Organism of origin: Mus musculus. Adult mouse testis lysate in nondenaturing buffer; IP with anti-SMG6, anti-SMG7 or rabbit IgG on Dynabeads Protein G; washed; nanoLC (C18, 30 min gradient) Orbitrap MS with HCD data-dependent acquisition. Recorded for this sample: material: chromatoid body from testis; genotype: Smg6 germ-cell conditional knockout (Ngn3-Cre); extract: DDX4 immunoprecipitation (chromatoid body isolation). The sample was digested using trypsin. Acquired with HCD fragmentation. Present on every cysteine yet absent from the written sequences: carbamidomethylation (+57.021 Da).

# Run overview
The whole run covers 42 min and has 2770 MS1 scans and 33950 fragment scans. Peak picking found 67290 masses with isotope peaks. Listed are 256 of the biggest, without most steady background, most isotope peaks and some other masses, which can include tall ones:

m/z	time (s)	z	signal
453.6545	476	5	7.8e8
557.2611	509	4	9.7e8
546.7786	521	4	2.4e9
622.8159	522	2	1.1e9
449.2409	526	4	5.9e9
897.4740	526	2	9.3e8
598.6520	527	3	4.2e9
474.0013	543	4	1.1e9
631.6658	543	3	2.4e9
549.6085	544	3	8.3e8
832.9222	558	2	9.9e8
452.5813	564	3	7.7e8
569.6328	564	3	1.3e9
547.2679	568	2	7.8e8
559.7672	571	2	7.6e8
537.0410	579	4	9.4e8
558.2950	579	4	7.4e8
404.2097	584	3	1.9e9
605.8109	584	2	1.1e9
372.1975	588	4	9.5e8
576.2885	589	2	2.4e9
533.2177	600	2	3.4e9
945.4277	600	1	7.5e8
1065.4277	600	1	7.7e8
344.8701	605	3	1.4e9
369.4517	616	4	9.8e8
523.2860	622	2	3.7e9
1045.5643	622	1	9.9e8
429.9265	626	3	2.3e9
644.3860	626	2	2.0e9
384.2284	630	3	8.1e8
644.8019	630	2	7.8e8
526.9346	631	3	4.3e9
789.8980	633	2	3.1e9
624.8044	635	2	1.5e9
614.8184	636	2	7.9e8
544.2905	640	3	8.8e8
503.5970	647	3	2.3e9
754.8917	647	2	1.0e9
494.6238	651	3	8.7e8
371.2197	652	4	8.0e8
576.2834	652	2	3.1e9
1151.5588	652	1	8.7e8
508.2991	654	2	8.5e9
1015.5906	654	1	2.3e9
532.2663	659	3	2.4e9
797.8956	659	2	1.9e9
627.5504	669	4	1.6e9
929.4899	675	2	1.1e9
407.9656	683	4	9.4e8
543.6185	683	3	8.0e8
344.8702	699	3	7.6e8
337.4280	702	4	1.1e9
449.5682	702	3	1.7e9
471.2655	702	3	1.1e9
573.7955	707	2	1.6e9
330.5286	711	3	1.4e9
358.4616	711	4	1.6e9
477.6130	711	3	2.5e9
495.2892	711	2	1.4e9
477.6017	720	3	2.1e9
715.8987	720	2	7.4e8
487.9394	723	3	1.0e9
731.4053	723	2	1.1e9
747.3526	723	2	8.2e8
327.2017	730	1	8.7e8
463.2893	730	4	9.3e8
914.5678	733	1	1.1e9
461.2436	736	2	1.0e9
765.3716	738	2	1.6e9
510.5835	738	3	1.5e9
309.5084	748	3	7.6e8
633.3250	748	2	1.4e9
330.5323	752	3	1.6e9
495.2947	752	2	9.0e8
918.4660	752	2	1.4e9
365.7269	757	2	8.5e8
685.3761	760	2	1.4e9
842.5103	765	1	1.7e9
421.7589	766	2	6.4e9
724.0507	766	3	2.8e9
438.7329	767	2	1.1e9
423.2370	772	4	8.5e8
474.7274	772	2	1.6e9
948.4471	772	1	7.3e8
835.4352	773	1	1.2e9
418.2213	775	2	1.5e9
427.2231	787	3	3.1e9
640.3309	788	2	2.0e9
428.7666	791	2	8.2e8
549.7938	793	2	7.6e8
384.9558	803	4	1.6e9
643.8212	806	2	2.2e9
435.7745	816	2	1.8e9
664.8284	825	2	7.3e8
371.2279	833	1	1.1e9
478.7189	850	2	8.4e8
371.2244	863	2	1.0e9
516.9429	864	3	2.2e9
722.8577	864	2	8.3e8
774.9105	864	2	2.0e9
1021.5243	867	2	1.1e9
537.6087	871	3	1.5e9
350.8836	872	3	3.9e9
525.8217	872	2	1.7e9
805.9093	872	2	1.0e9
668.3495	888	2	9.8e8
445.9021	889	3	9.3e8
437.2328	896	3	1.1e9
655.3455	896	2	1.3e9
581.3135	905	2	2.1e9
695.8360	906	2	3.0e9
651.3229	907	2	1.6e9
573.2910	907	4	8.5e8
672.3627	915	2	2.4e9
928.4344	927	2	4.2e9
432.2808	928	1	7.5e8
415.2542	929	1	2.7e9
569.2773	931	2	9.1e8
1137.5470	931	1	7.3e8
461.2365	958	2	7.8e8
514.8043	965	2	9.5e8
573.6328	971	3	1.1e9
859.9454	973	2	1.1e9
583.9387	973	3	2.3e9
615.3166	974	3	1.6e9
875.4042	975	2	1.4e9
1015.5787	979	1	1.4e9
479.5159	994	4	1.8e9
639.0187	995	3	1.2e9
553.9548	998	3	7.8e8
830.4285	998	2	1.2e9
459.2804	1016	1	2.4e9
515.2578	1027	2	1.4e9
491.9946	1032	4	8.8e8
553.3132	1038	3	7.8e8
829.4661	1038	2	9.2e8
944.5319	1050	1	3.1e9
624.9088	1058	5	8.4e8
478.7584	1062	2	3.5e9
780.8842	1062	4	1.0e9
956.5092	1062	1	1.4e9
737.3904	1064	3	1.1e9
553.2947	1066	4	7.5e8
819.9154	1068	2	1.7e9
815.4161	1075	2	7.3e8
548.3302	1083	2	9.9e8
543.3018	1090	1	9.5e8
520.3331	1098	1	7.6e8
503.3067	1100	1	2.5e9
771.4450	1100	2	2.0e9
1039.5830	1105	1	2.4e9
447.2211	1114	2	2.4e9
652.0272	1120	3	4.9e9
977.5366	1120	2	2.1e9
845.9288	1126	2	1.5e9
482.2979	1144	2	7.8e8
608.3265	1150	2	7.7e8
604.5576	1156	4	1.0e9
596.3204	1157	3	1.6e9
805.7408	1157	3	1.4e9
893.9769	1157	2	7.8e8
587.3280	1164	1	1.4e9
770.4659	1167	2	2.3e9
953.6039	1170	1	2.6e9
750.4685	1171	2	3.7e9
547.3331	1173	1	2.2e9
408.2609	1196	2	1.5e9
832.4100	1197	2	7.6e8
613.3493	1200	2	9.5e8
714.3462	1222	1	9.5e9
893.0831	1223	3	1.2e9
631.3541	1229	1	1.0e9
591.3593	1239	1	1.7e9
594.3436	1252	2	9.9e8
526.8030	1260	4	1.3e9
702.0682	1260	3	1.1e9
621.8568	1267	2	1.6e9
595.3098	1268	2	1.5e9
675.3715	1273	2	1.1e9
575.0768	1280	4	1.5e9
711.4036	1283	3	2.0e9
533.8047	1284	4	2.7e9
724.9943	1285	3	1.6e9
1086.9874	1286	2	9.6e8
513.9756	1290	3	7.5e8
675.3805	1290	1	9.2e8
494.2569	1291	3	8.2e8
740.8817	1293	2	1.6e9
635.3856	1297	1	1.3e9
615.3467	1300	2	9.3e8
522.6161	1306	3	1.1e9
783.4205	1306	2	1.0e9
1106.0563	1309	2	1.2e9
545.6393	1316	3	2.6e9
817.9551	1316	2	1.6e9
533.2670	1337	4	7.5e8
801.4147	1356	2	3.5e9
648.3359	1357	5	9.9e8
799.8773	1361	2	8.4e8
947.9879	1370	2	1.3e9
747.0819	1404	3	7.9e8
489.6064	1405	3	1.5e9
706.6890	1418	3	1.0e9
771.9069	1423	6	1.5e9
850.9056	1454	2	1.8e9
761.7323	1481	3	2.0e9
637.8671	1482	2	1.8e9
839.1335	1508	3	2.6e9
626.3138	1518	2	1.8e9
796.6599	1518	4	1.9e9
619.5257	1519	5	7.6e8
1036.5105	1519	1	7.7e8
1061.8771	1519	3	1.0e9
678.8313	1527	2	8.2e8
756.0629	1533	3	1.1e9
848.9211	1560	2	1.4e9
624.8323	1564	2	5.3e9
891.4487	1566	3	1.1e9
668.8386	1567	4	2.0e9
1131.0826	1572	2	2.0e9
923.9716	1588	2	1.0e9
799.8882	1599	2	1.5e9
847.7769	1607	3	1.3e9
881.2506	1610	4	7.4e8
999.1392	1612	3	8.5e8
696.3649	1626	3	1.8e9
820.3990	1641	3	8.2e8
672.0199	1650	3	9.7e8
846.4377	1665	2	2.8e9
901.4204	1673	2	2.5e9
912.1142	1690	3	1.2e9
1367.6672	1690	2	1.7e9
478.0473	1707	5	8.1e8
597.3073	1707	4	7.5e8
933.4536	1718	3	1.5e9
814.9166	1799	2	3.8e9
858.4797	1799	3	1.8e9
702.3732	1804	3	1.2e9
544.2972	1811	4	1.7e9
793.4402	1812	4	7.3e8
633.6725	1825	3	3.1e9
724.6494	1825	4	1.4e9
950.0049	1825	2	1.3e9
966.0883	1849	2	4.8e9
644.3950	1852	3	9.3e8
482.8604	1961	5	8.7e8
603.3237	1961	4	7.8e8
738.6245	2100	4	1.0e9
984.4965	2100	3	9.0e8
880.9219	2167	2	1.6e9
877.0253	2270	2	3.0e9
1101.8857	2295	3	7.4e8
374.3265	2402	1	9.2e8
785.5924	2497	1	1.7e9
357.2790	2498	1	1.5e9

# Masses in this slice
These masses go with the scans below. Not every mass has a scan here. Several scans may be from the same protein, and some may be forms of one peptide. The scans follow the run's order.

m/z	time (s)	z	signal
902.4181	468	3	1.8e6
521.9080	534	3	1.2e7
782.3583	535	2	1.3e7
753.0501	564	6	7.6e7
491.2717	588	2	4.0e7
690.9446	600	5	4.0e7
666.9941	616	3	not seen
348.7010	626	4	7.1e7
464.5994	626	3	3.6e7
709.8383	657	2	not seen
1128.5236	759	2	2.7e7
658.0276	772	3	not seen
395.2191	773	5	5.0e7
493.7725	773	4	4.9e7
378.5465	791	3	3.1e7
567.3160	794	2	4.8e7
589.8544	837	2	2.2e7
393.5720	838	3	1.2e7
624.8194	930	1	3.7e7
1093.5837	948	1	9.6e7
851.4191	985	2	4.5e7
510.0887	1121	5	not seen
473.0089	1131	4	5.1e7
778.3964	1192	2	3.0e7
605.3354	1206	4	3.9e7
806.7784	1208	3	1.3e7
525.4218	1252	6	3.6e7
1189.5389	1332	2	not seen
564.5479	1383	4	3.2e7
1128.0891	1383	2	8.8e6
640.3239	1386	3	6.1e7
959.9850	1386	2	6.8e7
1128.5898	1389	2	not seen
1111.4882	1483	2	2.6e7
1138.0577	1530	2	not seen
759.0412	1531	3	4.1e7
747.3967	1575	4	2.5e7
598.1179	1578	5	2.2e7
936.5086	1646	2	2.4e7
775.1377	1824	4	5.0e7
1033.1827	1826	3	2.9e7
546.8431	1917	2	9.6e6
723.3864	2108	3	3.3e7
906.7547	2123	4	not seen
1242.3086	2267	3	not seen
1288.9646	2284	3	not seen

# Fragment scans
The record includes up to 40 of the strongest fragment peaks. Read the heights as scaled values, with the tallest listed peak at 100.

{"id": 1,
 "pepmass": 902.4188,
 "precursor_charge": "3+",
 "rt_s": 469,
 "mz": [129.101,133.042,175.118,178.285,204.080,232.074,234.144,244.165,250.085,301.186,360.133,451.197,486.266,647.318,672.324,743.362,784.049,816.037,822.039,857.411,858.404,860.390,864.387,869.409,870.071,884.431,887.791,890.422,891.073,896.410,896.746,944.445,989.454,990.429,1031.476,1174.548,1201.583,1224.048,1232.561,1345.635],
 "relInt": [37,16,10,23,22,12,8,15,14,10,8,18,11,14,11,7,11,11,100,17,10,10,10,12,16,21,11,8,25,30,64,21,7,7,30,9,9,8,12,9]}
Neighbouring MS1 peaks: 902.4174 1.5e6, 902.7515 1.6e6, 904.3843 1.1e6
Sequence: QNDGQGKDSSKSQGSGLSSGGAGEGQGPK
Match probability: 0.90
Source protein: Bifunctional glutamate/proline--tRNA ligase (Eprs1, Q8CGC7)
Labelled peaks: {"896.746": "precursor-NH3 3+", "129.101": "y1-H2O", "1031.476": "y12", "896.410": "precursor-H2O 3+", "944.445": "y11", "857.411": "y10", "244.165": "y2", "1232.561": "b12", "672.324": "y7", "486.266": "y5", "301.186": "y3", "1345.635": "y16", "1201.583": "y14", "1174.548": "y26 2+", "989.454": "y22 2+", "743.362": "y8"}

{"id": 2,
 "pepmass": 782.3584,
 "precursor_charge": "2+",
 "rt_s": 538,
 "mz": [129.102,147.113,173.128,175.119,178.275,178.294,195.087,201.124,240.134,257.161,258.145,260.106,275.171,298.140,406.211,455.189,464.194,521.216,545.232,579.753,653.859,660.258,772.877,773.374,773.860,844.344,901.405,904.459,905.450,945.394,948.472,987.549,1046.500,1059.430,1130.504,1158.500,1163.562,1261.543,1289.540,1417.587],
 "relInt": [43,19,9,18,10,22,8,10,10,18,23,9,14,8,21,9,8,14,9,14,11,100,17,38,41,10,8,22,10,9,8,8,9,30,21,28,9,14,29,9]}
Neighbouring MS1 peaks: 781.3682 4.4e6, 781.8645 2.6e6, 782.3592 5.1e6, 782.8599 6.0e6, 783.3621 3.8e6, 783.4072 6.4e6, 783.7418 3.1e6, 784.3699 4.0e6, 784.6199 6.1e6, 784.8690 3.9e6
Sequence: RDGSEDPSTNVMQK
Match probability: 0.99
Source protein: Nonsense-mediated mRNA decay factor SMG9 (Smg9, Q9DB90)
Labelled peaks: {"660.258": "b6", "129.102": "y1-H2O", "1059.430": "b10", "1289.540": "b12", "1158.500": "b11", "258.145": "y2-NH3", "904.459": "y8", "406.211": "y3", "1130.504": "y10-H2O", "147.113": "y1", "257.161": "y2-H2O", "1261.543": "a12", "579.753": "b11 2+", "521.216": "b10-H2O 2+", "275.171": "y2", "844.344": "b8", "260.106": "internal-MQ", "545.232": "b5", "1417.587": "b13", "945.394": "b9", "464.194": "b9-H2O 2+"}

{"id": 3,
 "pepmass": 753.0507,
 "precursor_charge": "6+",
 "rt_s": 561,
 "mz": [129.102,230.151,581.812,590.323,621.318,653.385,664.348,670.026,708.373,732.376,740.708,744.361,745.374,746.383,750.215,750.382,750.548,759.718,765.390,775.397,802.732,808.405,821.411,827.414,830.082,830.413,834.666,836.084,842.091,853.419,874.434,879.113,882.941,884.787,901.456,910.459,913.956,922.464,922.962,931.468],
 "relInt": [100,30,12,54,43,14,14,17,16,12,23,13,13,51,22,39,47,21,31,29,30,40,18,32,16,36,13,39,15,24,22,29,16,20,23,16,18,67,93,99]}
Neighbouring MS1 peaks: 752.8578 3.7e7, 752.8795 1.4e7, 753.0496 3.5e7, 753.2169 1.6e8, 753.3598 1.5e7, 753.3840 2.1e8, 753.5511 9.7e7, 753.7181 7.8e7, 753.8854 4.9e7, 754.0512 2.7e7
Sequence: YRRPFRPRPPQQPTTEGGDGETKPSQGPTDGSRPEPQRPR
Match probability: 0.90
Source protein: Y-box-binding protein 2 (Ybx2, Q9Z2C8)
Labelled peaks: {"931.468": "y17 2+", "922.962": "y17-NH3 2+", "922.464": "y17-H2O 2+", "590.323": "y10 2+", "746.383": "b19 3+", "750.548": "precursor-NH3 6+ M+2", "621.318": "y17 3+", "808.405": "b21 3+", "750.382": "precursor-NH3 6+ M+1", "830.413": "y15-H2O 2+", "765.390": "b20 3+", "230.151": "internal-TK", "775.397": "y14 2+", "740.708": "y20 3+", "750.215": "precursor-NH3 6+", "874.434": "y16-NH3 2+", "759.718": "y21 3+", "884.787": "b23 3+", "670.026": "b16 3+", "882.941": "y16 2+", "842.091": "b22 3+", "653.385": "y5", "581.812": "y10-NH3 2+"}

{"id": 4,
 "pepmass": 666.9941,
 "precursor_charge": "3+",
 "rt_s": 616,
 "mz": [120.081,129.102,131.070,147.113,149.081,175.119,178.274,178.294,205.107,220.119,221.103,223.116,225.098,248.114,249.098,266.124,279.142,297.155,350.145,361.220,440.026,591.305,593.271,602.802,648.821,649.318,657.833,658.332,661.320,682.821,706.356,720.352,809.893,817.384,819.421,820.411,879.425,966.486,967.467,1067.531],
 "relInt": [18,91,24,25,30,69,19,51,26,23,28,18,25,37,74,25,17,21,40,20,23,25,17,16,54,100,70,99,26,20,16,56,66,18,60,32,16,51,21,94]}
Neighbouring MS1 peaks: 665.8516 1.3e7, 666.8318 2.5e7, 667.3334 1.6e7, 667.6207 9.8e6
Sequence: SHRPNVELCRDNAQFR
Match probability: 0.90
Source protein: Tektin-4 (Tekt4, Q149S1)
Labelled peaks: {"175.119": "y1", "809.893": "y13 2+", "820.411": "b7", "661.320": "precursor-NH3 3+", "225.098": "b2", "682.821": "b11 2+", "120.081": "imm F", "879.425": "y14-NH3 2+"}
Probable co-eluting peptide: QHTFVETESVR, 2+, precursor 666.83. Ions: b2 266.124, y3 361.220, y5 591.305, y6 720.352, y7 819.421, y8 966.486, y9 1067.531

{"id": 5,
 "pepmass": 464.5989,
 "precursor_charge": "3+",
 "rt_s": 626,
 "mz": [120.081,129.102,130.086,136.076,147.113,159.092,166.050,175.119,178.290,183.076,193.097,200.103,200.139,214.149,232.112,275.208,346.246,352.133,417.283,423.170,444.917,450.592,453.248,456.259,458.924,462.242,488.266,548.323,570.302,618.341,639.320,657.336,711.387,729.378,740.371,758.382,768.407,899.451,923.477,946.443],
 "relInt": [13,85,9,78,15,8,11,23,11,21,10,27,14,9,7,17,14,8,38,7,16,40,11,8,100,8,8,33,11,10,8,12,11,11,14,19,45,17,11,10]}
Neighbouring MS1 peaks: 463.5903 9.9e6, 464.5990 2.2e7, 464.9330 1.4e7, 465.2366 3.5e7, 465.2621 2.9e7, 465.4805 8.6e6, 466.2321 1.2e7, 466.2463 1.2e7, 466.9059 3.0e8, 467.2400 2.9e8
Sequence: RRRPPPFFYR
Match probability: 0.90
Source protein: Y-box-binding protein 2 (Ybx2, Q9Z2C8)
Labelled peaks: {"458.924": "precursor-NH3 3+", "136.076": "imm Y", "175.119": "y1", "120.081": "imm F", "923.477": "y7", "729.378": "y5", "618.341": "y9 2+", "462.242": "y7 2+"}

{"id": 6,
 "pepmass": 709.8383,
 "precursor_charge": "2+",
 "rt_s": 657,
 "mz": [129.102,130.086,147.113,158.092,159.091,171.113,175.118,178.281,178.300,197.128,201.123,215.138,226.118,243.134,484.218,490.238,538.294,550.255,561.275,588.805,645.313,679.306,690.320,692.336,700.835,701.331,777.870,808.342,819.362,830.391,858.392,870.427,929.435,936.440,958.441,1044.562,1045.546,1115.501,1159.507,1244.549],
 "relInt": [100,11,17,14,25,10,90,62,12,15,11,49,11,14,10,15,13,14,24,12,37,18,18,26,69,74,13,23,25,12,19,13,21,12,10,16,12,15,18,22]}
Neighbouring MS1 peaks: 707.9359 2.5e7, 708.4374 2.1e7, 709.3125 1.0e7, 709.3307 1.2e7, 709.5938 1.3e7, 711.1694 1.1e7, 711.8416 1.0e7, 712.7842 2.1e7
Sequence: ELNSREEAWER
Match probability: 0.99
Source protein: Protein tyrosine phosphatase domain-containing protein 1 (Ptpdc1, Q6NZK8)
Labelled peaks: {"175.118": "y1", "701.331": "precursor-H2O 2+ M+1", "700.835": "precursor-H2O 2+", "215.138": "a2", "645.313": "y10 2+", "159.091": "imm W", "819.362": "y6", "561.275": "y4", "1244.549": "b10", "929.435": "b8", "858.392": "b7", "1159.507": "y9-NH3", "690.320": "y5", "1115.501": "b9", "490.238": "y3", "243.134": "b2", "158.092": "y1-NH3", "958.441": "y7-NH3"}

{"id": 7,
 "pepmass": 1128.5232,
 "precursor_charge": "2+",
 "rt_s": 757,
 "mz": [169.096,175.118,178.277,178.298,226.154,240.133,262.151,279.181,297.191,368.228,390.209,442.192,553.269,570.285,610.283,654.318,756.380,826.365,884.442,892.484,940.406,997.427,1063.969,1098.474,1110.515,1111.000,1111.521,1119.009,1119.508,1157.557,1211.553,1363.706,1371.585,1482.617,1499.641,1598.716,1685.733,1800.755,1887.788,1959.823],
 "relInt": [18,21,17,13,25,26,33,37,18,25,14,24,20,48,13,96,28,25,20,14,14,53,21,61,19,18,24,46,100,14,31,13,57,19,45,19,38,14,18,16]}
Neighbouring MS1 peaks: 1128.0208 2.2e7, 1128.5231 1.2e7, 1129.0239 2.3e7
Sequence: DTAEDLRLQCDAVNSAFSSR with an M+1 precursor
Match probability: 0.45
Next best: other - 0.55
Source protein: Tektin-4 (Tekt4, Q149S1), if the peptide is right
Labelled peaks: {"1119.508": "precursor-NH3 2+", "654.318": "y6", "1371.585": "b12-NH3", "1119.009": "precursor-H2O 2+", "262.151": "y2", "175.118": "y1"}

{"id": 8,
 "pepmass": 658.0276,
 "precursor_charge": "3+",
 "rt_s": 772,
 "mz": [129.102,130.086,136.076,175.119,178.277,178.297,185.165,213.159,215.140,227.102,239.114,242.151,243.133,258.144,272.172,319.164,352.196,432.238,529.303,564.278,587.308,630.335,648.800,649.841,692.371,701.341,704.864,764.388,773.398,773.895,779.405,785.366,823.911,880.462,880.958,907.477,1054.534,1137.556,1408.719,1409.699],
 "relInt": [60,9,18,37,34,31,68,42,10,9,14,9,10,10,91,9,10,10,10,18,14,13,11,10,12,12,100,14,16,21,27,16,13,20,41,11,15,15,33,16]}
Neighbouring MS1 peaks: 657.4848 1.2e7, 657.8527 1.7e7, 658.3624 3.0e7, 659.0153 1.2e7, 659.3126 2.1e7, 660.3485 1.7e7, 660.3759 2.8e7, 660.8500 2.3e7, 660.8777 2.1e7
Sequence: LVLTHPEKFQSKYEPR
Match probability: 0.99
Source protein: Protein disulfide-isomerase A4 (Pdia4, P08003)
Labelled peaks: {"704.864": "y11 2+", "272.172": "y2", "185.165": "a2", "213.159": "b2", "880.958": "y14 2+ M+1", "175.119": "y1", "1408.719": "y11", "779.405": "y6", "773.895": "y12 2+ M+1", "880.462": "y14 2+", "136.076": "imm Y", "564.278": "y4", "773.398": "y12 2+", "1054.534": "y8", "239.114": "internal-TH", "587.308": "y14 3+", "764.388": "y12-H2O 2+", "823.911": "y13 2+", "692.371": "y5", "352.196": "internal-LTH", "215.140": "internal-LT", "258.144": "internal-EK", "227.102": "internal-PE"}

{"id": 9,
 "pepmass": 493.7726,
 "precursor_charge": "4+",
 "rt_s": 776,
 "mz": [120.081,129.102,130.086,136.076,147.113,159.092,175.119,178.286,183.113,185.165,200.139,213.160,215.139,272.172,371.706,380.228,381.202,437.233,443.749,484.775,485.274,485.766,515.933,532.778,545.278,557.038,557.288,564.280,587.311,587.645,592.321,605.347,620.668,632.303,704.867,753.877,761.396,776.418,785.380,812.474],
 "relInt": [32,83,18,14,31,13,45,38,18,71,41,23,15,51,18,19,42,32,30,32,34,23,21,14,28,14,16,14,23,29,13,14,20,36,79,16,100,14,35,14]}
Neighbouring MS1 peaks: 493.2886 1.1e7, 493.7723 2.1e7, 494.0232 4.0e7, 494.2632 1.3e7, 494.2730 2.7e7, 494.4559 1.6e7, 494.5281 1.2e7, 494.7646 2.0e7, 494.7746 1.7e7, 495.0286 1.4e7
The same neutral mass as scan 8, at another charge and at about the same time. Shared peaks include that scan's b2, y1, y2, y4, y11 2+ and y14 3+.
Sequence: LVLTHPEKFQSKYEPR
Match probability: 0.90
Source protein: Protein disulfide-isomerase A4 (Pdia4, P08003)
Labelled peaks: {"761.396": "y6-H2O", "704.867": "y11 2+", "185.165": "a2", "272.172": "y2", "175.119": "y1", "381.202": "y6-H2O 2+", "120.081": "imm F", "587.645": "y14 3+ M+1", "587.311": "y14 3+", "213.160": "b2", "515.933": "y12 3+", "215.139": "internal-LT", "136.076": "imm Y", "564.280": "y4"}

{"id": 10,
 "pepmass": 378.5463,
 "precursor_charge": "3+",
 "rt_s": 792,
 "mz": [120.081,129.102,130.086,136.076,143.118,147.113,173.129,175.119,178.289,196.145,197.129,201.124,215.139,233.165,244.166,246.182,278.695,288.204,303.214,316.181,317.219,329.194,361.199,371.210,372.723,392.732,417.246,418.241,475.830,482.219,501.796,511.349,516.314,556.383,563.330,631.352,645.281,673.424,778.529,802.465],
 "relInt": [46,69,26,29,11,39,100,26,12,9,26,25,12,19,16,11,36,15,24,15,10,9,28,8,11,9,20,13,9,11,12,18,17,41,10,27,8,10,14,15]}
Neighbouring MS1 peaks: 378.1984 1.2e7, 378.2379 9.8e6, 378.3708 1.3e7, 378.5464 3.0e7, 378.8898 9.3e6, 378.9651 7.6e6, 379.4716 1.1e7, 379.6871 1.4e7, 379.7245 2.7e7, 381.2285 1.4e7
Sequence: MSLEKDIAVK
Match probability: 0.99
Source protein: Tektin-4 (Tekt4, Q149S1)
Labelled peaks: {"129.102": "y1-H2O", "147.113": "y1", "130.086": "y1-NH3", "802.465": "y7", "501.796": "y9 2+", "246.182": "y2", "317.219": "y3", "673.424": "y6", "392.732": "y7-H2O 2+"}

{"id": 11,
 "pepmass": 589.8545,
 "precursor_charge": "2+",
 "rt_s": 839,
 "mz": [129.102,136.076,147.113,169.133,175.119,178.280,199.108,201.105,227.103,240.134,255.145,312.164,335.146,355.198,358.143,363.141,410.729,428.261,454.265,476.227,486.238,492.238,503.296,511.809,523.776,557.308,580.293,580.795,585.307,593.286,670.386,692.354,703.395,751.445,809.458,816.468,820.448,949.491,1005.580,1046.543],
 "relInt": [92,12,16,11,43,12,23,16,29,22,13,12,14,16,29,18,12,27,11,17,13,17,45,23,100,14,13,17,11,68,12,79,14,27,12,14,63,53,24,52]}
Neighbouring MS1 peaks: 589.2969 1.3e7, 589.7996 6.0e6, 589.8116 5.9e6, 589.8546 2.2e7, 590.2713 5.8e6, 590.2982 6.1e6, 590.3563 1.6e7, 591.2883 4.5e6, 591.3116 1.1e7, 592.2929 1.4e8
Sequence: GVPVRLEVGPR
Match probability: 0.99
Source protein: Bifunctional glutamate/proline--tRNA ligase (Eprs1, Q8CGC7)
Labelled peaks: {"129.102": "a2", "503.296": "y9-NH3 2+", "175.119": "y1", "428.261": "y4", "751.445": "b7", "1005.580": "y9-NH3", "511.809": "y9 2+", "557.308": "y5", "255.145": "y2-NH3", "670.386": "y6", "312.164": "y3-NH3", "809.458": "y7-NH3"}

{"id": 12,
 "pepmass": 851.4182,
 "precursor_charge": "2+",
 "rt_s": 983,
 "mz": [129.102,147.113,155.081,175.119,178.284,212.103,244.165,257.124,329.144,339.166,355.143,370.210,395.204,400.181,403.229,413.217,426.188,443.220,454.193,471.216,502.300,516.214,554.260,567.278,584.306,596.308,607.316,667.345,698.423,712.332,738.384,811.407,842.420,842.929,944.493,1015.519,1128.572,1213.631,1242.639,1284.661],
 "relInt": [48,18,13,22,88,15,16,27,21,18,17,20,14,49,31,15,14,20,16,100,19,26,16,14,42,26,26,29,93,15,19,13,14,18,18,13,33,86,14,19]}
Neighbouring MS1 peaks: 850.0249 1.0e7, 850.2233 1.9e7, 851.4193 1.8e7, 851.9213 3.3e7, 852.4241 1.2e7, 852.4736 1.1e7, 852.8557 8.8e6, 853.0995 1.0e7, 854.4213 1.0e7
Sequence: GMGTAAPTAMDPVVGQAK
Match probability: 0.90
Source protein: Nonsense-mediated mRNA decay factor SMG9 (Smg9, Q9DB90)
Labelled peaks: {"698.423": "y7", "1213.631": "y12", "129.102": "y1-H2O", "403.229": "y4", "257.124": "internal-GQA", "516.214": "internal-PTAMD", "607.316": "y12 2+", "1284.661": "y13", "502.300": "y5", "147.113": "y1", "944.493": "y9", "842.929": "precursor-H2O 2+ M+1", "842.420": "precursor-H2O 2+", "1015.519": "y10"}

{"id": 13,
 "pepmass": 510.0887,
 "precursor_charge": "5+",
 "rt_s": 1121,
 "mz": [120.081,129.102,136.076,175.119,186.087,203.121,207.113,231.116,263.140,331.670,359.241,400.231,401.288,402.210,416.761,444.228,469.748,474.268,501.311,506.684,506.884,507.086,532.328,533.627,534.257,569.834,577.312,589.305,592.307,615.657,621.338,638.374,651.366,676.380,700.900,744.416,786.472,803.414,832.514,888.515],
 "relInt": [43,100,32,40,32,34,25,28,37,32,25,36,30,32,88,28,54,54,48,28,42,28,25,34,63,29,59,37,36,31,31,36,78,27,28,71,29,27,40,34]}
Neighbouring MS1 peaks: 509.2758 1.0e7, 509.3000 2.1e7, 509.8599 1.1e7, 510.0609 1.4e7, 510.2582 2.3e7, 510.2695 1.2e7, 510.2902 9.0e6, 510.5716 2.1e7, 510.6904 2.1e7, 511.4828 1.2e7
Sequence: KIANLLKPDKEIVQDGDHMIIR
Match probability: 0.60
Next best: other - 0.40
Source protein: Retinol-binding protein 1 (Rbp1, Q00915), if the peptide is right
Labelled peaks: {"534.257": "y9-NH3 2+", "506.884": "precursor-NH3 5+ M+1", "175.119": "y1", "589.305": "y15 3+", "592.307": "y10 2+", "401.288": "y3", "507.086": "precursor-NH3 5+ M+2", "506.684": "precursor-NH3 5+", "532.328": "y4"}

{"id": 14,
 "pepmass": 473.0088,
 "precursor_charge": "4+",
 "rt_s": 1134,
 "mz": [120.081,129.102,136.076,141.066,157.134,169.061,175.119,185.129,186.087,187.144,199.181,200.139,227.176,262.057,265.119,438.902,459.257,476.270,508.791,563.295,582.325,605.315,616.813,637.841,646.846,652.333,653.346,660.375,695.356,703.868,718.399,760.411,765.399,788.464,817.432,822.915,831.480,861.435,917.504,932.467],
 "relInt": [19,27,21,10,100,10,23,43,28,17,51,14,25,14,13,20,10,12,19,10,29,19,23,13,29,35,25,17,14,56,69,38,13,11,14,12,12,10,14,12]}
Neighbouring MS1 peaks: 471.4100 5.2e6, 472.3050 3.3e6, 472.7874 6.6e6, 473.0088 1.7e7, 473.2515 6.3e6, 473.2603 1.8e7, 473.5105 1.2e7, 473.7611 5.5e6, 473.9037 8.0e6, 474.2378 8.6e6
Sequence: ALANLNEFVEKEEVKR
Match probability: 0.99
Source protein: Protein tyrosine phosphatase domain-containing protein 1 (Ptpdc1, Q6NZK8)
Labelled peaks: {"157.134": "a2", "703.868": "y11 2+", "185.129": "b2", "760.411": "y12 2+", "582.325": "y9 2+", "646.846": "y10 2+", "186.087": "internal-AN", "175.119": "y1", "508.791": "y8 2+", "120.081": "imm F", "817.432": "y13 2+", "917.504": "y7", "695.356": "y11-NH3 2+", "637.841": "y10-H2O 2+", "788.464": "y6", "459.257": "y7 2+"}

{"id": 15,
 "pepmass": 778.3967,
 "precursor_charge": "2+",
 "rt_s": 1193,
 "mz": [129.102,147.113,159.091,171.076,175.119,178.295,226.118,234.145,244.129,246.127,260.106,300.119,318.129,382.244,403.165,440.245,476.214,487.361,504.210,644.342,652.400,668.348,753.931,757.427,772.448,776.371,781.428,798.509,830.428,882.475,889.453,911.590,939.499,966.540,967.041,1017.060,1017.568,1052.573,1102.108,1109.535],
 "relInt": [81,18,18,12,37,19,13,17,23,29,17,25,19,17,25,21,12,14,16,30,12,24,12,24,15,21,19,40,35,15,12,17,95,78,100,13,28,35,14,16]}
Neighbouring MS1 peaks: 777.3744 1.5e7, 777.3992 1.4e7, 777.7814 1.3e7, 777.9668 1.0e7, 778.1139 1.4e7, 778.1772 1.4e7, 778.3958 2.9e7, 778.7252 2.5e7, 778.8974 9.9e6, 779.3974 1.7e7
Sequence: TSEWIGTIVEQHR
Match probability: 0.50
Next best: TSEWIGTLVEQHR - 0.50
The I/L forms fit the peaks equally well.
Source protein: 3 beta-hydroxysteroid dehydrogenase/Delta 5-->4-isomerase type 1 (Hsd3b1, P24815) (or a close relative)
Labelled peaks for the leading candidate: {"939.499": "y8", "175.119": "y1", "1052.573": "y9", "300.119": "b3-H2O", "668.348": "y5", "318.129": "b3", "781.428": "y6", "159.091": "imm W", "504.210": "b4", "882.475": "y7", "476.214": "a4", "171.076": "b2-H2O"}
Probable co-eluting peptide: MGVDKIIPVDKLVK, 2+, precursor 777.97. Ions: y1 147.113, b4 403.165, y4 487.361, b6 644.342, b7 757.427, y7 798.509, y8 911.590

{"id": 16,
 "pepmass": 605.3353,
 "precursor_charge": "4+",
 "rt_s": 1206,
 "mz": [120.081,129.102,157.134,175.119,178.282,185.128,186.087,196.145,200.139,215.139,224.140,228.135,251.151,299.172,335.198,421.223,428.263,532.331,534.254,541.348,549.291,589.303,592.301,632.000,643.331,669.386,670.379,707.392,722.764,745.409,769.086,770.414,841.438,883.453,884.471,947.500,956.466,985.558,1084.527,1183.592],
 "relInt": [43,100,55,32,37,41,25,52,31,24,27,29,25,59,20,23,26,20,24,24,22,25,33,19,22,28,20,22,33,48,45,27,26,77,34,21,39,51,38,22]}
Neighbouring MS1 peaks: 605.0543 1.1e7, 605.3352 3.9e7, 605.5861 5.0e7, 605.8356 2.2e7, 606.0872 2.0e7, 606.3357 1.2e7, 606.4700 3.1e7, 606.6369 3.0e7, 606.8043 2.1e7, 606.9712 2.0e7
Sequence: IANLLKPDKEIVQDGDHMIIR
Match probability: 0.99
Source protein: Retinol-binding protein 1 (Rbp1, Q00915)
Labelled peaks: {"883.453": "y15 2+", "299.172": "b3", "157.134": "a2", "745.409": "y19 3+", "769.086": "y20 3+", "185.128": "b2", "956.466": "y8", "1084.527": "y9", "592.301": "y10 2+", "175.119": "y1", "200.139": "internal-NL-CO", "228.135": "internal-NL", "669.386": "y5", "841.438": "y7", "589.303": "y15 3+", "186.087": "internal-AN", "534.254": "y9-NH3 2+", "421.223": "y7 2+", "1183.592": "y10", "707.392": "y18 3+", "947.500": "y16 2+", "335.198": "y5 2+", "532.331": "y4", "632.000": "y16 3+"}

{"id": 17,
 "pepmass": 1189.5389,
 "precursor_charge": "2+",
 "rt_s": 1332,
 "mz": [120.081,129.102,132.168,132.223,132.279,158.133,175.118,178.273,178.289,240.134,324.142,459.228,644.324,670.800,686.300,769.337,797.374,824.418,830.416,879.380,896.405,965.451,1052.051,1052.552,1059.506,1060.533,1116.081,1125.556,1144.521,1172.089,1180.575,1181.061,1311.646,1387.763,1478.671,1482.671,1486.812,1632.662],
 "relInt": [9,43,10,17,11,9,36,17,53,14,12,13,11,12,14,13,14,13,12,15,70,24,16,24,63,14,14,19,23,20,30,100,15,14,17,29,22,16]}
Sequence: RGFFICDQPYEPVSPYSCR
Match probability: 0.90
Source protein: Bifunctional glutamate/proline--tRNA ligase (Eprs1, Q8CGC7)
Labelled peaks: {"896.405": "b7", "175.118": "y1", "1482.671": "y12", "965.451": "y8", "879.380": "y14 2+", "769.337": "y6", "120.081": "imm F"}

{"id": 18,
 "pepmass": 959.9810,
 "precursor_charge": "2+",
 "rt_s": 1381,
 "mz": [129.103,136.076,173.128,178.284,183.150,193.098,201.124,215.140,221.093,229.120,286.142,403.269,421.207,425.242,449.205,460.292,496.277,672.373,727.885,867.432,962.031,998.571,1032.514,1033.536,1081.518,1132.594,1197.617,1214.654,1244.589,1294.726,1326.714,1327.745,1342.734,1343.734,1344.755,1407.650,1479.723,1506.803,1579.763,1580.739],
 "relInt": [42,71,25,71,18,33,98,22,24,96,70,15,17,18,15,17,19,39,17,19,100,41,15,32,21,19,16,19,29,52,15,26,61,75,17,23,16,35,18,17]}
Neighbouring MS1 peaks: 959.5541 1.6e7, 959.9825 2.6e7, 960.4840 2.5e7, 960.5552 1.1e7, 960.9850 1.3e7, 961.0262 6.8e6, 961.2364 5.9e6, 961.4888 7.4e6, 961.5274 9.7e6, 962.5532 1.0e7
Sequence: DLGYEPLVNWEEAKQK
Match probability: 0.90
Source protein: 3 beta-hydroxysteroid dehydrogenase/Delta 5-->4-isomerase type 1 (Hsd3b1, P24815)
Labelled peaks: {"201.124": "a2", "229.120": "b2", "136.076": "imm Y", "286.142": "b3", "129.103": "y1-H2O", "421.207": "a4", "1032.514": "y8", "403.269": "y3", "449.205": "b4"}

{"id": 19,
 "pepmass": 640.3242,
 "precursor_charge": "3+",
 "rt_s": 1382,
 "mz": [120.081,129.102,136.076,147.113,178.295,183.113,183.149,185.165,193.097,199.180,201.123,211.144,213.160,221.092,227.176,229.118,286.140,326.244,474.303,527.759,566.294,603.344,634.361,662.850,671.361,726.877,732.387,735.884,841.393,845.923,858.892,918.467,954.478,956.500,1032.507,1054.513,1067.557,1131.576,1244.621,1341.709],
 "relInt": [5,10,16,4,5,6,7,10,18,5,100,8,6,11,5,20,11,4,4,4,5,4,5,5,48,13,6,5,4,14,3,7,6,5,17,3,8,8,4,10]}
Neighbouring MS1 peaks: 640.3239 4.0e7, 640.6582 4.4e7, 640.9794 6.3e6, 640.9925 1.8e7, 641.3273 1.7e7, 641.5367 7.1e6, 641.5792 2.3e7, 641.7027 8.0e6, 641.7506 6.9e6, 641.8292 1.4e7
Same neutral mass as scan 18, at another charge and at about the same time. Recurring here: that scan's b2, b3 and y8.
Sequence: DLGYEPLVNWEEAKQK
Match probability: 0.99
Source protein: 3 beta-hydroxysteroid dehydrogenase/Delta 5-->4-isomerase type 1 (Hsd3b1, P24815)
Labelled peaks: {"201.123": "a2", "671.361": "y11 2+", "229.118": "b2", "193.097": "internal-GY-CO", "1032.507": "y8", "136.076": "imm Y", "845.923": "y14 2+", "726.877": "y12-H2O 2+", "286.140": "b3", "221.092": "internal-GY", "1341.709": "y11", "129.102": "y1-H2O", "211.144": "internal-PL", "1131.576": "y9", "918.467": "y7", "183.149": "internal-PL-CO", "732.387": "y6", "735.884": "y12 2+", "662.850": "y11-NH3 2+", "566.294": "y9 2+", "474.303": "y4", "603.344": "y5", "147.113": "y1"}
Probable co-eluting peptide: IVLLDSSLEYK, 2+, precursor 640.36. Ions: b2 213.160, b3 326.244, y7 841.393, y8 954.478, y9 1067.557

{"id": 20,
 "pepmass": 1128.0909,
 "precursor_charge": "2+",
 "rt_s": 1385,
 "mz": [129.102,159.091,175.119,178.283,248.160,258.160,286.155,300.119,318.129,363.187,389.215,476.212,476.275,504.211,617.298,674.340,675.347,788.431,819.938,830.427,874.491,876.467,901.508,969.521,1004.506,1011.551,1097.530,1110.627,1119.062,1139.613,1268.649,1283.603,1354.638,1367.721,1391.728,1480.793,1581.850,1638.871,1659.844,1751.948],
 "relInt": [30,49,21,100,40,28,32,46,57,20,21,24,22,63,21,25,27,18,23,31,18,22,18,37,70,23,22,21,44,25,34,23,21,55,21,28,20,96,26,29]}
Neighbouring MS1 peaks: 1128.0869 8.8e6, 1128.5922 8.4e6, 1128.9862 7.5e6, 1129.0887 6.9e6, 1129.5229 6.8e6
Sequence: TSEWIGTIVEQHREILDTK
Match probability: 0.99
Source protein: 3 beta-hydroxysteroid dehydrogenase/Delta 5-->4-isomerase type 1 (Hsd3b1, P24815)
Labelled peaks: {"1638.871": "y14", "1004.506": "b17 2+", "504.211": "b4", "318.129": "b3", "1367.721": "y11", "159.091": "imm W", "300.119": "b3-H2O", "1119.062": "precursor-H2O 2+", "248.160": "y2", "969.521": "y16 2+", "1268.649": "y10", "129.102": "y1-H2O", "1751.948": "y15", "1480.793": "y12", "675.347": "y11-H2O 2+", "1139.613": "y9", "476.212": "a4", "819.938": "y14 2+", "1011.551": "y8", "476.275": "y4", "876.467": "y15 2+", "617.298": "b5", "363.187": "y3", "1581.850": "y13", "874.491": "y7"}

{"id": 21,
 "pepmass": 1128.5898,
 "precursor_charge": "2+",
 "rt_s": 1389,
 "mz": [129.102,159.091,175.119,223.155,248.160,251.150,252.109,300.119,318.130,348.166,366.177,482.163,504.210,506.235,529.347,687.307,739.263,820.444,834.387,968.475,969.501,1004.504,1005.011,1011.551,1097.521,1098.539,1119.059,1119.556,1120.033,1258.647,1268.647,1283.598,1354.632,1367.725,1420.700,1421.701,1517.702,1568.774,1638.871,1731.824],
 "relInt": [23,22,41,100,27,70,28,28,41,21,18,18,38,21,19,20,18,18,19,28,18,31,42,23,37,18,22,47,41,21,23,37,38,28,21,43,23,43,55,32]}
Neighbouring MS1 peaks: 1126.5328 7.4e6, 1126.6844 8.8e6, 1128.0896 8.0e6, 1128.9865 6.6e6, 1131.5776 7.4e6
Sequence: TSEWIGTIVEQHREILDTK with an M+1 precursor
Match probability: 0.90
Source protein: 3 beta-hydroxysteroid dehydrogenase/Delta 5-->4-isomerase type 1 (Hsd3b1, P24815)
Labelled peaks: {"1638.871": "y14", "1119.556": "precursor-NH3 2+", "1005.011": "b17 2+ M+1", "318.130": "b3", "504.210": "b4", "1004.504": "b17 2+", "300.119": "b3-H2O", "1367.725": "y11", "248.160": "y2", "1011.551": "y8", "1268.647": "y10", "129.102": "y1-H2O", "159.091": "imm W", "969.501": "b9-H2O", "1098.539": "b10-H2O"}

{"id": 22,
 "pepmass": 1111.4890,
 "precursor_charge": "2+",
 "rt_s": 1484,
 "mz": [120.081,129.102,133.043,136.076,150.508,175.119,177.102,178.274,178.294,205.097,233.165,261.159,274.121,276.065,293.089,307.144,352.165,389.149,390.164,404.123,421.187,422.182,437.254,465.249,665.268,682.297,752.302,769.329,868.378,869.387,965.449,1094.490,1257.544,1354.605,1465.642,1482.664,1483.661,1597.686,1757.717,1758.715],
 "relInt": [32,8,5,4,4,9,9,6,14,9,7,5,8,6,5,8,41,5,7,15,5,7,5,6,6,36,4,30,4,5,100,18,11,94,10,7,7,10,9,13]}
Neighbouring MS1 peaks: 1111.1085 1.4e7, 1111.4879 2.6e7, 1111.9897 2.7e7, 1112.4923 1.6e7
Relative to scan 17, the neutral mass is about 156.10 Da lighter. The peaks in common include scan 17's y1, y6, y8 and y12.
Sequence: GFFICDQPYEPVSPYSCR
Match probability: 0.99
Source protein: Bifunctional glutamate/proline--tRNA ligase (Eprs1, Q8CGC7)
Labelled peaks: {"965.449": "y8", "1354.605": "y11", "352.165": "b3", "682.297": "y5", "120.081": "imm F", "769.329": "y6", "1094.490": "y9", "404.123": "internal-CDQ", "1758.715": "y14 M+1", "1597.686": "y13", "1465.642": "y12-NH3", "205.097": "b2", "177.102": "a2", "175.119": "y1", "1757.717": "y14", "274.121": "internal-IC", "1483.661": "y12 M+1", "1482.664": "y12", "422.182": "y3", "233.165": "internal-FI-CO", "390.164": "internal-PYE", "665.268": "y5-NH3", "465.249": "b4", "276.065": "internal-CD", "437.254": "a4", "133.043": "imm C(cam)", "389.149": "internal-ICD", "261.159": "internal-FI", "421.187": "internal-FIC", "136.076": "imm Y", "752.302": "y6-NH3"}

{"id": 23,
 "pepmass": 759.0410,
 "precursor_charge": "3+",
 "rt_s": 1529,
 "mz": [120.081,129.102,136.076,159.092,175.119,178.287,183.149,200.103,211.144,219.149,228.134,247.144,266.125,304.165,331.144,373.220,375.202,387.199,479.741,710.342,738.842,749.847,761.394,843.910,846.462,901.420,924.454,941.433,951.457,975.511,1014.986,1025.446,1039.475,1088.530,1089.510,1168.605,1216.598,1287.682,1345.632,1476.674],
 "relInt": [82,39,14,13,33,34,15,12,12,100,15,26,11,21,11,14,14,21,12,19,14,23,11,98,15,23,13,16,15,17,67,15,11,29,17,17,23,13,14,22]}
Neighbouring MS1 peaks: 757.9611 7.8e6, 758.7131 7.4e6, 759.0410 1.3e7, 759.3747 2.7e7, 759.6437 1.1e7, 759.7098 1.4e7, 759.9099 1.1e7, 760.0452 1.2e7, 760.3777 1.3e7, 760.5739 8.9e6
Sequence: FVGAVDPIMEKFNSSISYDR
Match probability: 0.99
Source protein: Argininosuccinate lyase (Asl, Q91YI0)
Labelled peaks: {"219.149": "a2", "843.910": "y14 2+", "120.081": "imm F", "1014.986": "y18 2+", "175.119": "y1", "247.144": "b2", "1216.598": "y10", "901.420": "y15 2+", "1476.674": "y12", "304.165": "b3", "941.433": "y8", "183.149": "internal-PI-CO", "228.134": "internal-VGA", "738.842": "y12 2+", "375.202": "b4", "1345.632": "y11", "136.076": "imm Y", "211.144": "internal-PI"}

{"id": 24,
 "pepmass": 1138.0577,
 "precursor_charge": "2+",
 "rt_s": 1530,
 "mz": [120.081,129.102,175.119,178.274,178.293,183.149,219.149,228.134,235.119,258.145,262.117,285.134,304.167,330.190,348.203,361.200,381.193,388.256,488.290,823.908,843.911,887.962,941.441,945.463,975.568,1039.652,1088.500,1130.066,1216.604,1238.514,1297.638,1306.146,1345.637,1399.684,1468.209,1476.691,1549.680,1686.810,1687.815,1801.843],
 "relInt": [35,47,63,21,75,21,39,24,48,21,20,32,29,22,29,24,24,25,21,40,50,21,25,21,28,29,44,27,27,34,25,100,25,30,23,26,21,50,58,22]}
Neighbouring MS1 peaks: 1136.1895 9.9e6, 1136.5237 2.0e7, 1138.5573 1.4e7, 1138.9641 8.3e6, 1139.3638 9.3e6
Same neutral mass as scan 23, in a different charge state and at about the same time. Recurring here: that scan's b3, y1, y8, y10, y11, y12 and y14 2+.
Sequence: FVGAVDPIMEKFNSSISYDR
Match probability: 0.90
Source protein: Argininosuccinate lyase (Asl, Q91YI0)
Labelled peaks: {"175.119": "y1", "1687.815": "y14 M+1", "843.911": "y14 2+", "1686.810": "y14", "1088.500": "y9", "219.149": "a2", "120.081": "imm F", "304.167": "b3", "1216.604": "y10", "1476.691": "y12", "1345.637": "y11", "941.441": "y8", "228.134": "internal-VGA", "1801.843": "y15"}

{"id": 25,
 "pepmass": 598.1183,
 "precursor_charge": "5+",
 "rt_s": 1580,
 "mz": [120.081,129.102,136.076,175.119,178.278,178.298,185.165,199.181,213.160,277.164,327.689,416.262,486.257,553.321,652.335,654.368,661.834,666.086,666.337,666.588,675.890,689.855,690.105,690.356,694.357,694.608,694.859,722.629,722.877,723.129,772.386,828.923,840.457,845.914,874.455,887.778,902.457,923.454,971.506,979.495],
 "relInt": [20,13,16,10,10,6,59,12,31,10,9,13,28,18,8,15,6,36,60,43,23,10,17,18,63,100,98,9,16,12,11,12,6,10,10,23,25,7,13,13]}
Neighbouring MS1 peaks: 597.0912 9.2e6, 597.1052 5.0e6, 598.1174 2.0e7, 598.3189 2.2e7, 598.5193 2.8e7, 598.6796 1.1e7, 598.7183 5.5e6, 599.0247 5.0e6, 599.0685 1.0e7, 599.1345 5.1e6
Sequence: VLIGTMVDRAEAERDVLFPGYTHLQR
Match probability: 0.90
Source protein: Argininosuccinate lyase (Asl, Q91YI0)
Labelled peaks: {"185.165": "a2", "213.160": "b2", "486.257": "y8 2+", "887.778": "y23 3+", "120.081": "imm F", "553.321": "y4", "136.076": "imm Y", "654.368": "y5", "971.506": "y8", "416.262": "y3", "828.923": "b15 2+", "175.119": "y1", "277.164": "y4 2+", "874.455": "y7", "327.689": "y5 2+"}

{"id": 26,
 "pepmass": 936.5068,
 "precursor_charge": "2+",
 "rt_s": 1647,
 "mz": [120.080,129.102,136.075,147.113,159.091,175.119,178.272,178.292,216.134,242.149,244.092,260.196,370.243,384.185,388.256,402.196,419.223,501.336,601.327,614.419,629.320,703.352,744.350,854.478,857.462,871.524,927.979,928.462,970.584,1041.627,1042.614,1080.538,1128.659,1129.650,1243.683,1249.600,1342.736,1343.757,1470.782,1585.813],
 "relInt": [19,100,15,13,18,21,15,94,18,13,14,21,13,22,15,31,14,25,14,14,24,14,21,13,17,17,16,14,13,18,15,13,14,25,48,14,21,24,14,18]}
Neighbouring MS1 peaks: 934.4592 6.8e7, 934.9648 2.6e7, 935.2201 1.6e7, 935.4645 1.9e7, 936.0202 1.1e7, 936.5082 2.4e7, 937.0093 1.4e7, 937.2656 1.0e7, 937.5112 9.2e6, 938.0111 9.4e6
Sequence: ASKDQVDSAVQELLQLK
Match probability: 0.99
Source protein: Bifunctional glutamate/proline--tRNA ligase (Eprs1, Q8CGC7)
Labelled peaks: {"129.102": "y1-H2O", "1243.683": "y11", "402.196": "b4", "501.336": "y4", "629.320": "b6", "384.185": "b4-H2O", "260.196": "y2", "744.350": "b7", "1342.736": "y12", "1041.627": "y9", "1585.813": "y14", "216.134": "internal-SK", "871.524": "y7", "857.462": "y15 2+", "927.979": "precursor-NH3 2+", "388.256": "y3", "1128.659": "y10", "614.419": "y5", "601.327": "a6", "244.092": "internal-DQ", "970.584": "y8", "242.149": "internal-LQ", "370.243": "y3-H2O", "147.113": "y1"}

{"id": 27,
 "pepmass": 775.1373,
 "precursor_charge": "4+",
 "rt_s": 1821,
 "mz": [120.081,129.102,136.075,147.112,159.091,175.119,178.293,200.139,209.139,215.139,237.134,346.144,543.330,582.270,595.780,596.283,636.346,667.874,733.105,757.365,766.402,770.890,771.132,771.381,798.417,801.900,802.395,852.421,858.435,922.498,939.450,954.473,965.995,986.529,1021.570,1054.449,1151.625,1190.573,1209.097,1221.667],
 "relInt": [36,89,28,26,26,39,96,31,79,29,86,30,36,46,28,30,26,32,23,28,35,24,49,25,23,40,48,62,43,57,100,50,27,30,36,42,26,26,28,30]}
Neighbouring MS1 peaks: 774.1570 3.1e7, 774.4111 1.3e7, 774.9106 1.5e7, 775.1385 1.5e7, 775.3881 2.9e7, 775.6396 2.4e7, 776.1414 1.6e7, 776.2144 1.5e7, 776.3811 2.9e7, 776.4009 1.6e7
Sequence: HVMDVVDEELSKLALLDNHSSEFNVTR
Match probability: 0.99
Source protein: Lon protease homolog, mitochondrial (Lonp1, Q8CGK3)
Labelled peaks: {"939.450": "y8", "237.134": "b2", "209.139": "a2", "852.421": "y7", "922.498": "y16 2+", "954.473": "y25 3+", "802.395": "y14 2+ M+1", "582.270": "b5", "858.435": "y15 2+", "1054.449": "b9", "801.900": "y14 2+", "175.119": "y1", "120.081": "imm F", "346.144": "internal-VMD", "596.283": "y10 2+ M+1", "757.365": "y13-H2O 2+", "595.780": "y10 2+", "1209.097": "y21 2+", "965.995": "y17 2+", "636.346": "y5", "770.890": "precursor-NH3 4+"}

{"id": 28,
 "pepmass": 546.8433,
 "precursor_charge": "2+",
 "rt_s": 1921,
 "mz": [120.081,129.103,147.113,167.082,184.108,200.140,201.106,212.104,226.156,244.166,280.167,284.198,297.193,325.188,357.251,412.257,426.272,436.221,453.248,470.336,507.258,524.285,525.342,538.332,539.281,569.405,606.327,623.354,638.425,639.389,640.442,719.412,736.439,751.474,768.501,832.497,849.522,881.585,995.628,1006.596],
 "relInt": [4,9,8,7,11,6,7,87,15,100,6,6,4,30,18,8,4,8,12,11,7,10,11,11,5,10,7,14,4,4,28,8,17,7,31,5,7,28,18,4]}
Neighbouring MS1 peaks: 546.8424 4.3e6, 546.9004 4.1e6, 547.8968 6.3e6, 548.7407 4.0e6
Sequence: [Gln->pyro-Glu]-QKALPKSLPK
Match probability: 0.45
Next best: other - 0.55
Source protein: Filensin (Bfsp1, A2AMT1), if the peptide is right
Labelled peaks: {"244.166": "y2", "357.251": "y3", "736.439": "b7", "226.156": "y2-H2O", "538.332": "precursor-NH3 2+", "129.103": "y1-H2O", "147.113": "y1", "719.412": "b7-NH3", "849.522": "b8", "832.497": "b8-NH3", "426.272": "y4-H2O"}

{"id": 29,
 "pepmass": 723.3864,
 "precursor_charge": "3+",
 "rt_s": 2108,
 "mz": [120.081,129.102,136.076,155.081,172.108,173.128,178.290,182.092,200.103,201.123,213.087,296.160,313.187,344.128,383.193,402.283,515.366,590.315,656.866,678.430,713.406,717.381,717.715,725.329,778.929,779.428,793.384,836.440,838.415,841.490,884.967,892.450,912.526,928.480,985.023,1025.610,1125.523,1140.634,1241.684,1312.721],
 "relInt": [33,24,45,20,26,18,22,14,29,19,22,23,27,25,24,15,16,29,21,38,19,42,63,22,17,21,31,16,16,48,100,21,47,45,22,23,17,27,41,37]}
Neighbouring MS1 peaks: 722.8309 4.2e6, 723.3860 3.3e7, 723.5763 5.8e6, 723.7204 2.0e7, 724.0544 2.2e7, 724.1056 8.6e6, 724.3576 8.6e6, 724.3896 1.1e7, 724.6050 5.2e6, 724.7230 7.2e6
Sequence: QALSPDMLATDLAYYLVRK
Match probability: 0.99
Source protein: Argininosuccinate lyase (Asl, Q91YI0)
Labelled peaks: {"884.967": "y15 2+", "717.715": "precursor-NH3 3+", "841.490": "y6", "912.526": "y7", "928.480": "y16 2+", "136.076": "imm Y", "717.381": "precursor-H2O 3+", "1241.684": "y10", "678.430": "y5", "1312.721": "y11", "200.103": "b2", "313.187": "b3", "1140.634": "y9", "172.108": "a2", "344.128": "internal-PDM", "383.193": "b4-NH3", "129.102": "y1-H2O", "296.160": "b3-NH3", "1025.610": "y8", "725.329": "b7-H2O", "213.087": "internal-PD", "985.023": "y17 2+", "779.428": "y13 2+ M+1", "656.866": "y11 2+", "201.123": "internal-LS", "713.406": "y12 2+", "173.128": "internal-LS-CO", "778.929": "y13 2+", "1125.523": "b11-H2O", "515.366": "y4", "838.415": "b8-H2O", "836.440": "y14 2+", "402.283": "y3", "182.092": "b2-H2O"}

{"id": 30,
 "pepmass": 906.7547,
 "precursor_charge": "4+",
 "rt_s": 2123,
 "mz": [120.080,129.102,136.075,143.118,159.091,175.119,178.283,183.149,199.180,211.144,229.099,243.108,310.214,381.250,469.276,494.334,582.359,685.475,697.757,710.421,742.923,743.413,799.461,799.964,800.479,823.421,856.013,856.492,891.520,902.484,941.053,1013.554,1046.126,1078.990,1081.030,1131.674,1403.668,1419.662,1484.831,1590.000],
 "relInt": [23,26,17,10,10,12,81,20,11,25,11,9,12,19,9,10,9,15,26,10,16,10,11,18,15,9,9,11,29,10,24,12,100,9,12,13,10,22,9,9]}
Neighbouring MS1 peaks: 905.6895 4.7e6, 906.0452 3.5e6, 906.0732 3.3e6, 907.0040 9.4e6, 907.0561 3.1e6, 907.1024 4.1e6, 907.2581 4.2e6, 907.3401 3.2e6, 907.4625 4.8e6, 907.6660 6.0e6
Sequence: LLNQLQYCEEAGIPLVAIIGEQELKDGVIKLR with an M+1 precursor
Match probability: 0.90
Source protein: Histidine--tRNA ligase, cytoplasmic (Hars1, Q61035)
Labelled peaks: {"1046.126": "y19 2+", "891.520": "y16 2+", "697.757": "y19 3+", "211.144": "internal-IP", "941.053": "y17 2+", "1419.662": "b12", "183.149": "internal-IP-CO", "381.250": "internal-GIPL", "799.964": "y14 2+ M+1", "136.075": "imm Y", "742.923": "y13 2+", "685.475": "y6", "175.119": "y1", "310.214": "internal-PLV", "799.461": "y14 2+", "199.180": "a2", "494.334": "internal-PLVAI", "710.421": "b6", "243.108": "internal-NQ", "1484.831": "y13", "582.359": "b5", "856.013": "y15 2+", "469.276": "b4"}

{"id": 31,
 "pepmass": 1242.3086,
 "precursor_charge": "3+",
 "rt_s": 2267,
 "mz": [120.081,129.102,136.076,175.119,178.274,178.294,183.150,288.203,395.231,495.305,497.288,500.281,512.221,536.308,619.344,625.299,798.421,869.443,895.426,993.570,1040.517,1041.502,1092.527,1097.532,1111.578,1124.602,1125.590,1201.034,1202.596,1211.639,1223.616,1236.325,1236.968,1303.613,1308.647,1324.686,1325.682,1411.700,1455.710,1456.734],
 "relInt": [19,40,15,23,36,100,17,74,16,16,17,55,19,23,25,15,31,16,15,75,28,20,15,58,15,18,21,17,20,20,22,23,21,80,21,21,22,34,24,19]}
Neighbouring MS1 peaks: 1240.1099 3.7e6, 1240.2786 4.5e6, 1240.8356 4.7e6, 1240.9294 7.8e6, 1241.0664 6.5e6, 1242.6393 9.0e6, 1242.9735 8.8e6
Sequence: VSVHCPVFDYVPPDLITLFISNIGGNAPSYIYR with an M+1 precursor
Match probability: 0.90
Source protein: Translation initiation factor eIF2B subunit beta (Eif2b2, Q99LD9)
Labelled peaks: {"1303.613": "b11", "1097.532": "y10", "1411.700": "y13", "798.421": "y6", "1040.517": "y9", "175.119": "y1", "536.308": "internal-PPDLI", "1325.682": "y12 M+1", "1324.686": "y12", "1041.502": "b9", "120.081": "imm F", "869.443": "y7", "136.076": "imm Y"}

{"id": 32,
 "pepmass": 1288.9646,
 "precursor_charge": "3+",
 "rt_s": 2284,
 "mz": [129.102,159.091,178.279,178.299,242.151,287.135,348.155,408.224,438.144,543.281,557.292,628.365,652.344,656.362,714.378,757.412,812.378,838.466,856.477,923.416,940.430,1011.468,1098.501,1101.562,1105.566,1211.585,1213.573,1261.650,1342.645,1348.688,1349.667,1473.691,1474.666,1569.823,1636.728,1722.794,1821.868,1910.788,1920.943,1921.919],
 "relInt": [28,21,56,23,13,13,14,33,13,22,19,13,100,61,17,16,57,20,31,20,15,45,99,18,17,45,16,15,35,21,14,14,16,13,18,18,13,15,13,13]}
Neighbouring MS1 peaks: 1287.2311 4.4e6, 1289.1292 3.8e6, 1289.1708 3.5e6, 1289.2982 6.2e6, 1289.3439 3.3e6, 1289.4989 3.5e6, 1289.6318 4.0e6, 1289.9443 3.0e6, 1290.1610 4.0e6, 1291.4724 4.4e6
Sequence: unknown
Seems to contain ions of: DLDKAITVSSALQAGVVWVNCYMMLSAQCPFGGFK, 3+, precursor 1288.63. Ions: y4 408.224, b5 543.281, y6 652.344, b6 656.362, b7 757.412, y7 812.378, b8 856.477, y8 940.430, y9 1011.468, y10 1098.501, y11 1211.585, y14 1636.728

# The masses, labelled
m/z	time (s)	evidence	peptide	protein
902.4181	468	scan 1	QNDGQGKDSSKSQGSGLSSGGAGEGQGPK	Eprs1
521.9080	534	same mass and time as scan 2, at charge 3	RDGSEDPSTNVMQK	Smg9
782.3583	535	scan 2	RDGSEDPSTNVMQK	Smg9
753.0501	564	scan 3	YRRPFRPRPPQQPTTEGGDGETKPSQGPTDGSRPEPQRPR	Ybx2
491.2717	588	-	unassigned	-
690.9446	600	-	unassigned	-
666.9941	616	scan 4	SHRPNVELCRDNAQFR	Tekt4
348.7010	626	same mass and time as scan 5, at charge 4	RRRPPPFFYR	Ybx2
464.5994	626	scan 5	RRRPPPFFYR	Ybx2
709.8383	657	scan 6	ELNSREEAWER	Ptpdc1
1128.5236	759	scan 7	DTAEDLRLQCDAVNSAFSSR with an M+1 precursor (only a guess)	Tekt4, if the peptide is right
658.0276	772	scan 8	LVLTHPEKFQSKYEPR	Pdia4
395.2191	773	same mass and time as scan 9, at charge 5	LVLTHPEKFQSKYEPR	Pdia4
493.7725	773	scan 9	LVLTHPEKFQSKYEPR	Pdia4
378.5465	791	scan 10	MSLEKDIAVK	Tekt4
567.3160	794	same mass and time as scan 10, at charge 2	MSLEKDIAVK	Tekt4
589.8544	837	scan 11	GVPVRLEVGPR	Eprs1
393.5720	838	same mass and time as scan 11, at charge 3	GVPVRLEVGPR	Eprs1
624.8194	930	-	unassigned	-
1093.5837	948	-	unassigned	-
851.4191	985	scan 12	GMGTAAPTAMDPVVGQAK	Smg9
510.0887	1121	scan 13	KIANLLKPDKEIVQDGDHMIIR (uncertain)	Rbp1, if the peptide is right
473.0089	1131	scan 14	ALANLNEFVEKEEVKR	Ptpdc1
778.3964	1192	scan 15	TSEWIGTIVEQHR (I or L uncertain)	Hsd3b1 (or a close relative)
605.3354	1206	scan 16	IANLLKPDKEIVQDGDHMIIR	Rbp1
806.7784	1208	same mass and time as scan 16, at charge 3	IANLLKPDKEIVQDGDHMIIR	Rbp1
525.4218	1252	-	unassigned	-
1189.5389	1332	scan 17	RGFFICDQPYEPVSPYSCR	Eprs1
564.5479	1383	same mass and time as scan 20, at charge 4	TSEWIGTIVEQHREILDTK	Hsd3b1
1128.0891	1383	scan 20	TSEWIGTIVEQHREILDTK	Hsd3b1
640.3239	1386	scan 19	DLGYEPLVNWEEAKQK	Hsd3b1
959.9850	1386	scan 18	DLGYEPLVNWEEAKQK	Hsd3b1
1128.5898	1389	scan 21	TSEWIGTIVEQHREILDTK with an M+1 precursor	Hsd3b1
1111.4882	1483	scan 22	GFFICDQPYEPVSPYSCR	Eprs1
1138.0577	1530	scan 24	FVGAVDPIMEKFNSSISYDR	Asl
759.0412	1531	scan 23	FVGAVDPIMEKFNSSISYDR	Asl
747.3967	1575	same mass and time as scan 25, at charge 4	VLIGTMVDRAEAERDVLFPGYTHLQR	Asl
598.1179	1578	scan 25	VLIGTMVDRAEAERDVLFPGYTHLQR	Asl
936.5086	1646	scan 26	ASKDQVDSAVQELLQLK	Eprs1
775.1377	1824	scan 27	HVMDVVDEELSKLALLDNHSSEFNVTR	Lonp1
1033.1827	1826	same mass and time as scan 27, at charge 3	HVMDVVDEELSKLALLDNHSSEFNVTR	Lonp1
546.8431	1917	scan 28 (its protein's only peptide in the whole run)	[Gln->pyro-Glu]-QKALPKSLPK (only a guess)	Bfsp1, if the peptide is right (rests on one peptide)
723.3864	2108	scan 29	QALSPDMLATDLAYYLVRK	Asl
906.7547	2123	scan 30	LLNQLQYCEEAGIPLVAIIGEQELKDGVIKLR with an M+1 precursor	Hars1
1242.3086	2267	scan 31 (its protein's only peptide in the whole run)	VSVHCPVFDYVPPDLITLFISNIGGNAPSYIYR with an M+1 precursor	Eif2b2 (rests on one peptide)
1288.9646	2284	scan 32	unassigned	-

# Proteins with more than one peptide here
- Scans 1, 11, 17, 22 and 26: 5 peptides of Bifunctional glutamate/proline--tRNA ligase (Eprs1, Q8CGC7). These scans cover residues 675-693, 923-939, 981-1009 and 1362-1372 of its 1512 residues.
- Scans 2 and 12: 2 peptides of Nonsense-mediated mRNA decay factor SMG9 (Smg9, Q9DB90). These scans cover residues 50-63 and 153-170 of its 520 residues.
- Scans 3 and 5: 2 peptides of Y-box-binding protein 2 (Ybx2, Q9Z2C8). These scans cover residues 224-233 and 283-322 of its 360 residues.
- Scans 4 and 10: 2 peptides of Tektin-4 (Tekt4, Q149S1). These scans cover residues 361-376 and 410-419 of its 447 residues. Scan 7 may belong here too.
- Scans 6 and 14: 2 peptides of Protein tyrosine phosphatase domain-containing protein 1 (Ptpdc1, Q6NZK8). These scans cover residues 592-607 and 615-625 of its 747 residues.
- Scans 15, 18, 19, 20 and 21: 3 peptides of 3 beta-hydroxysteroid dehydrogenase/Delta 5-->4-isomerase type 1 (Hsd3b1, P24815). These scans cover residues 337-371 of its 373 residues. 1 of the peptides could also come from a close relative.
- Scans 23, 24, 25 and 29: 3 peptides of Argininosuccinate lyase (Asl, Q91YI0). These scans cover residues 13-32, 138-163 and 362-380 of its 464 residues.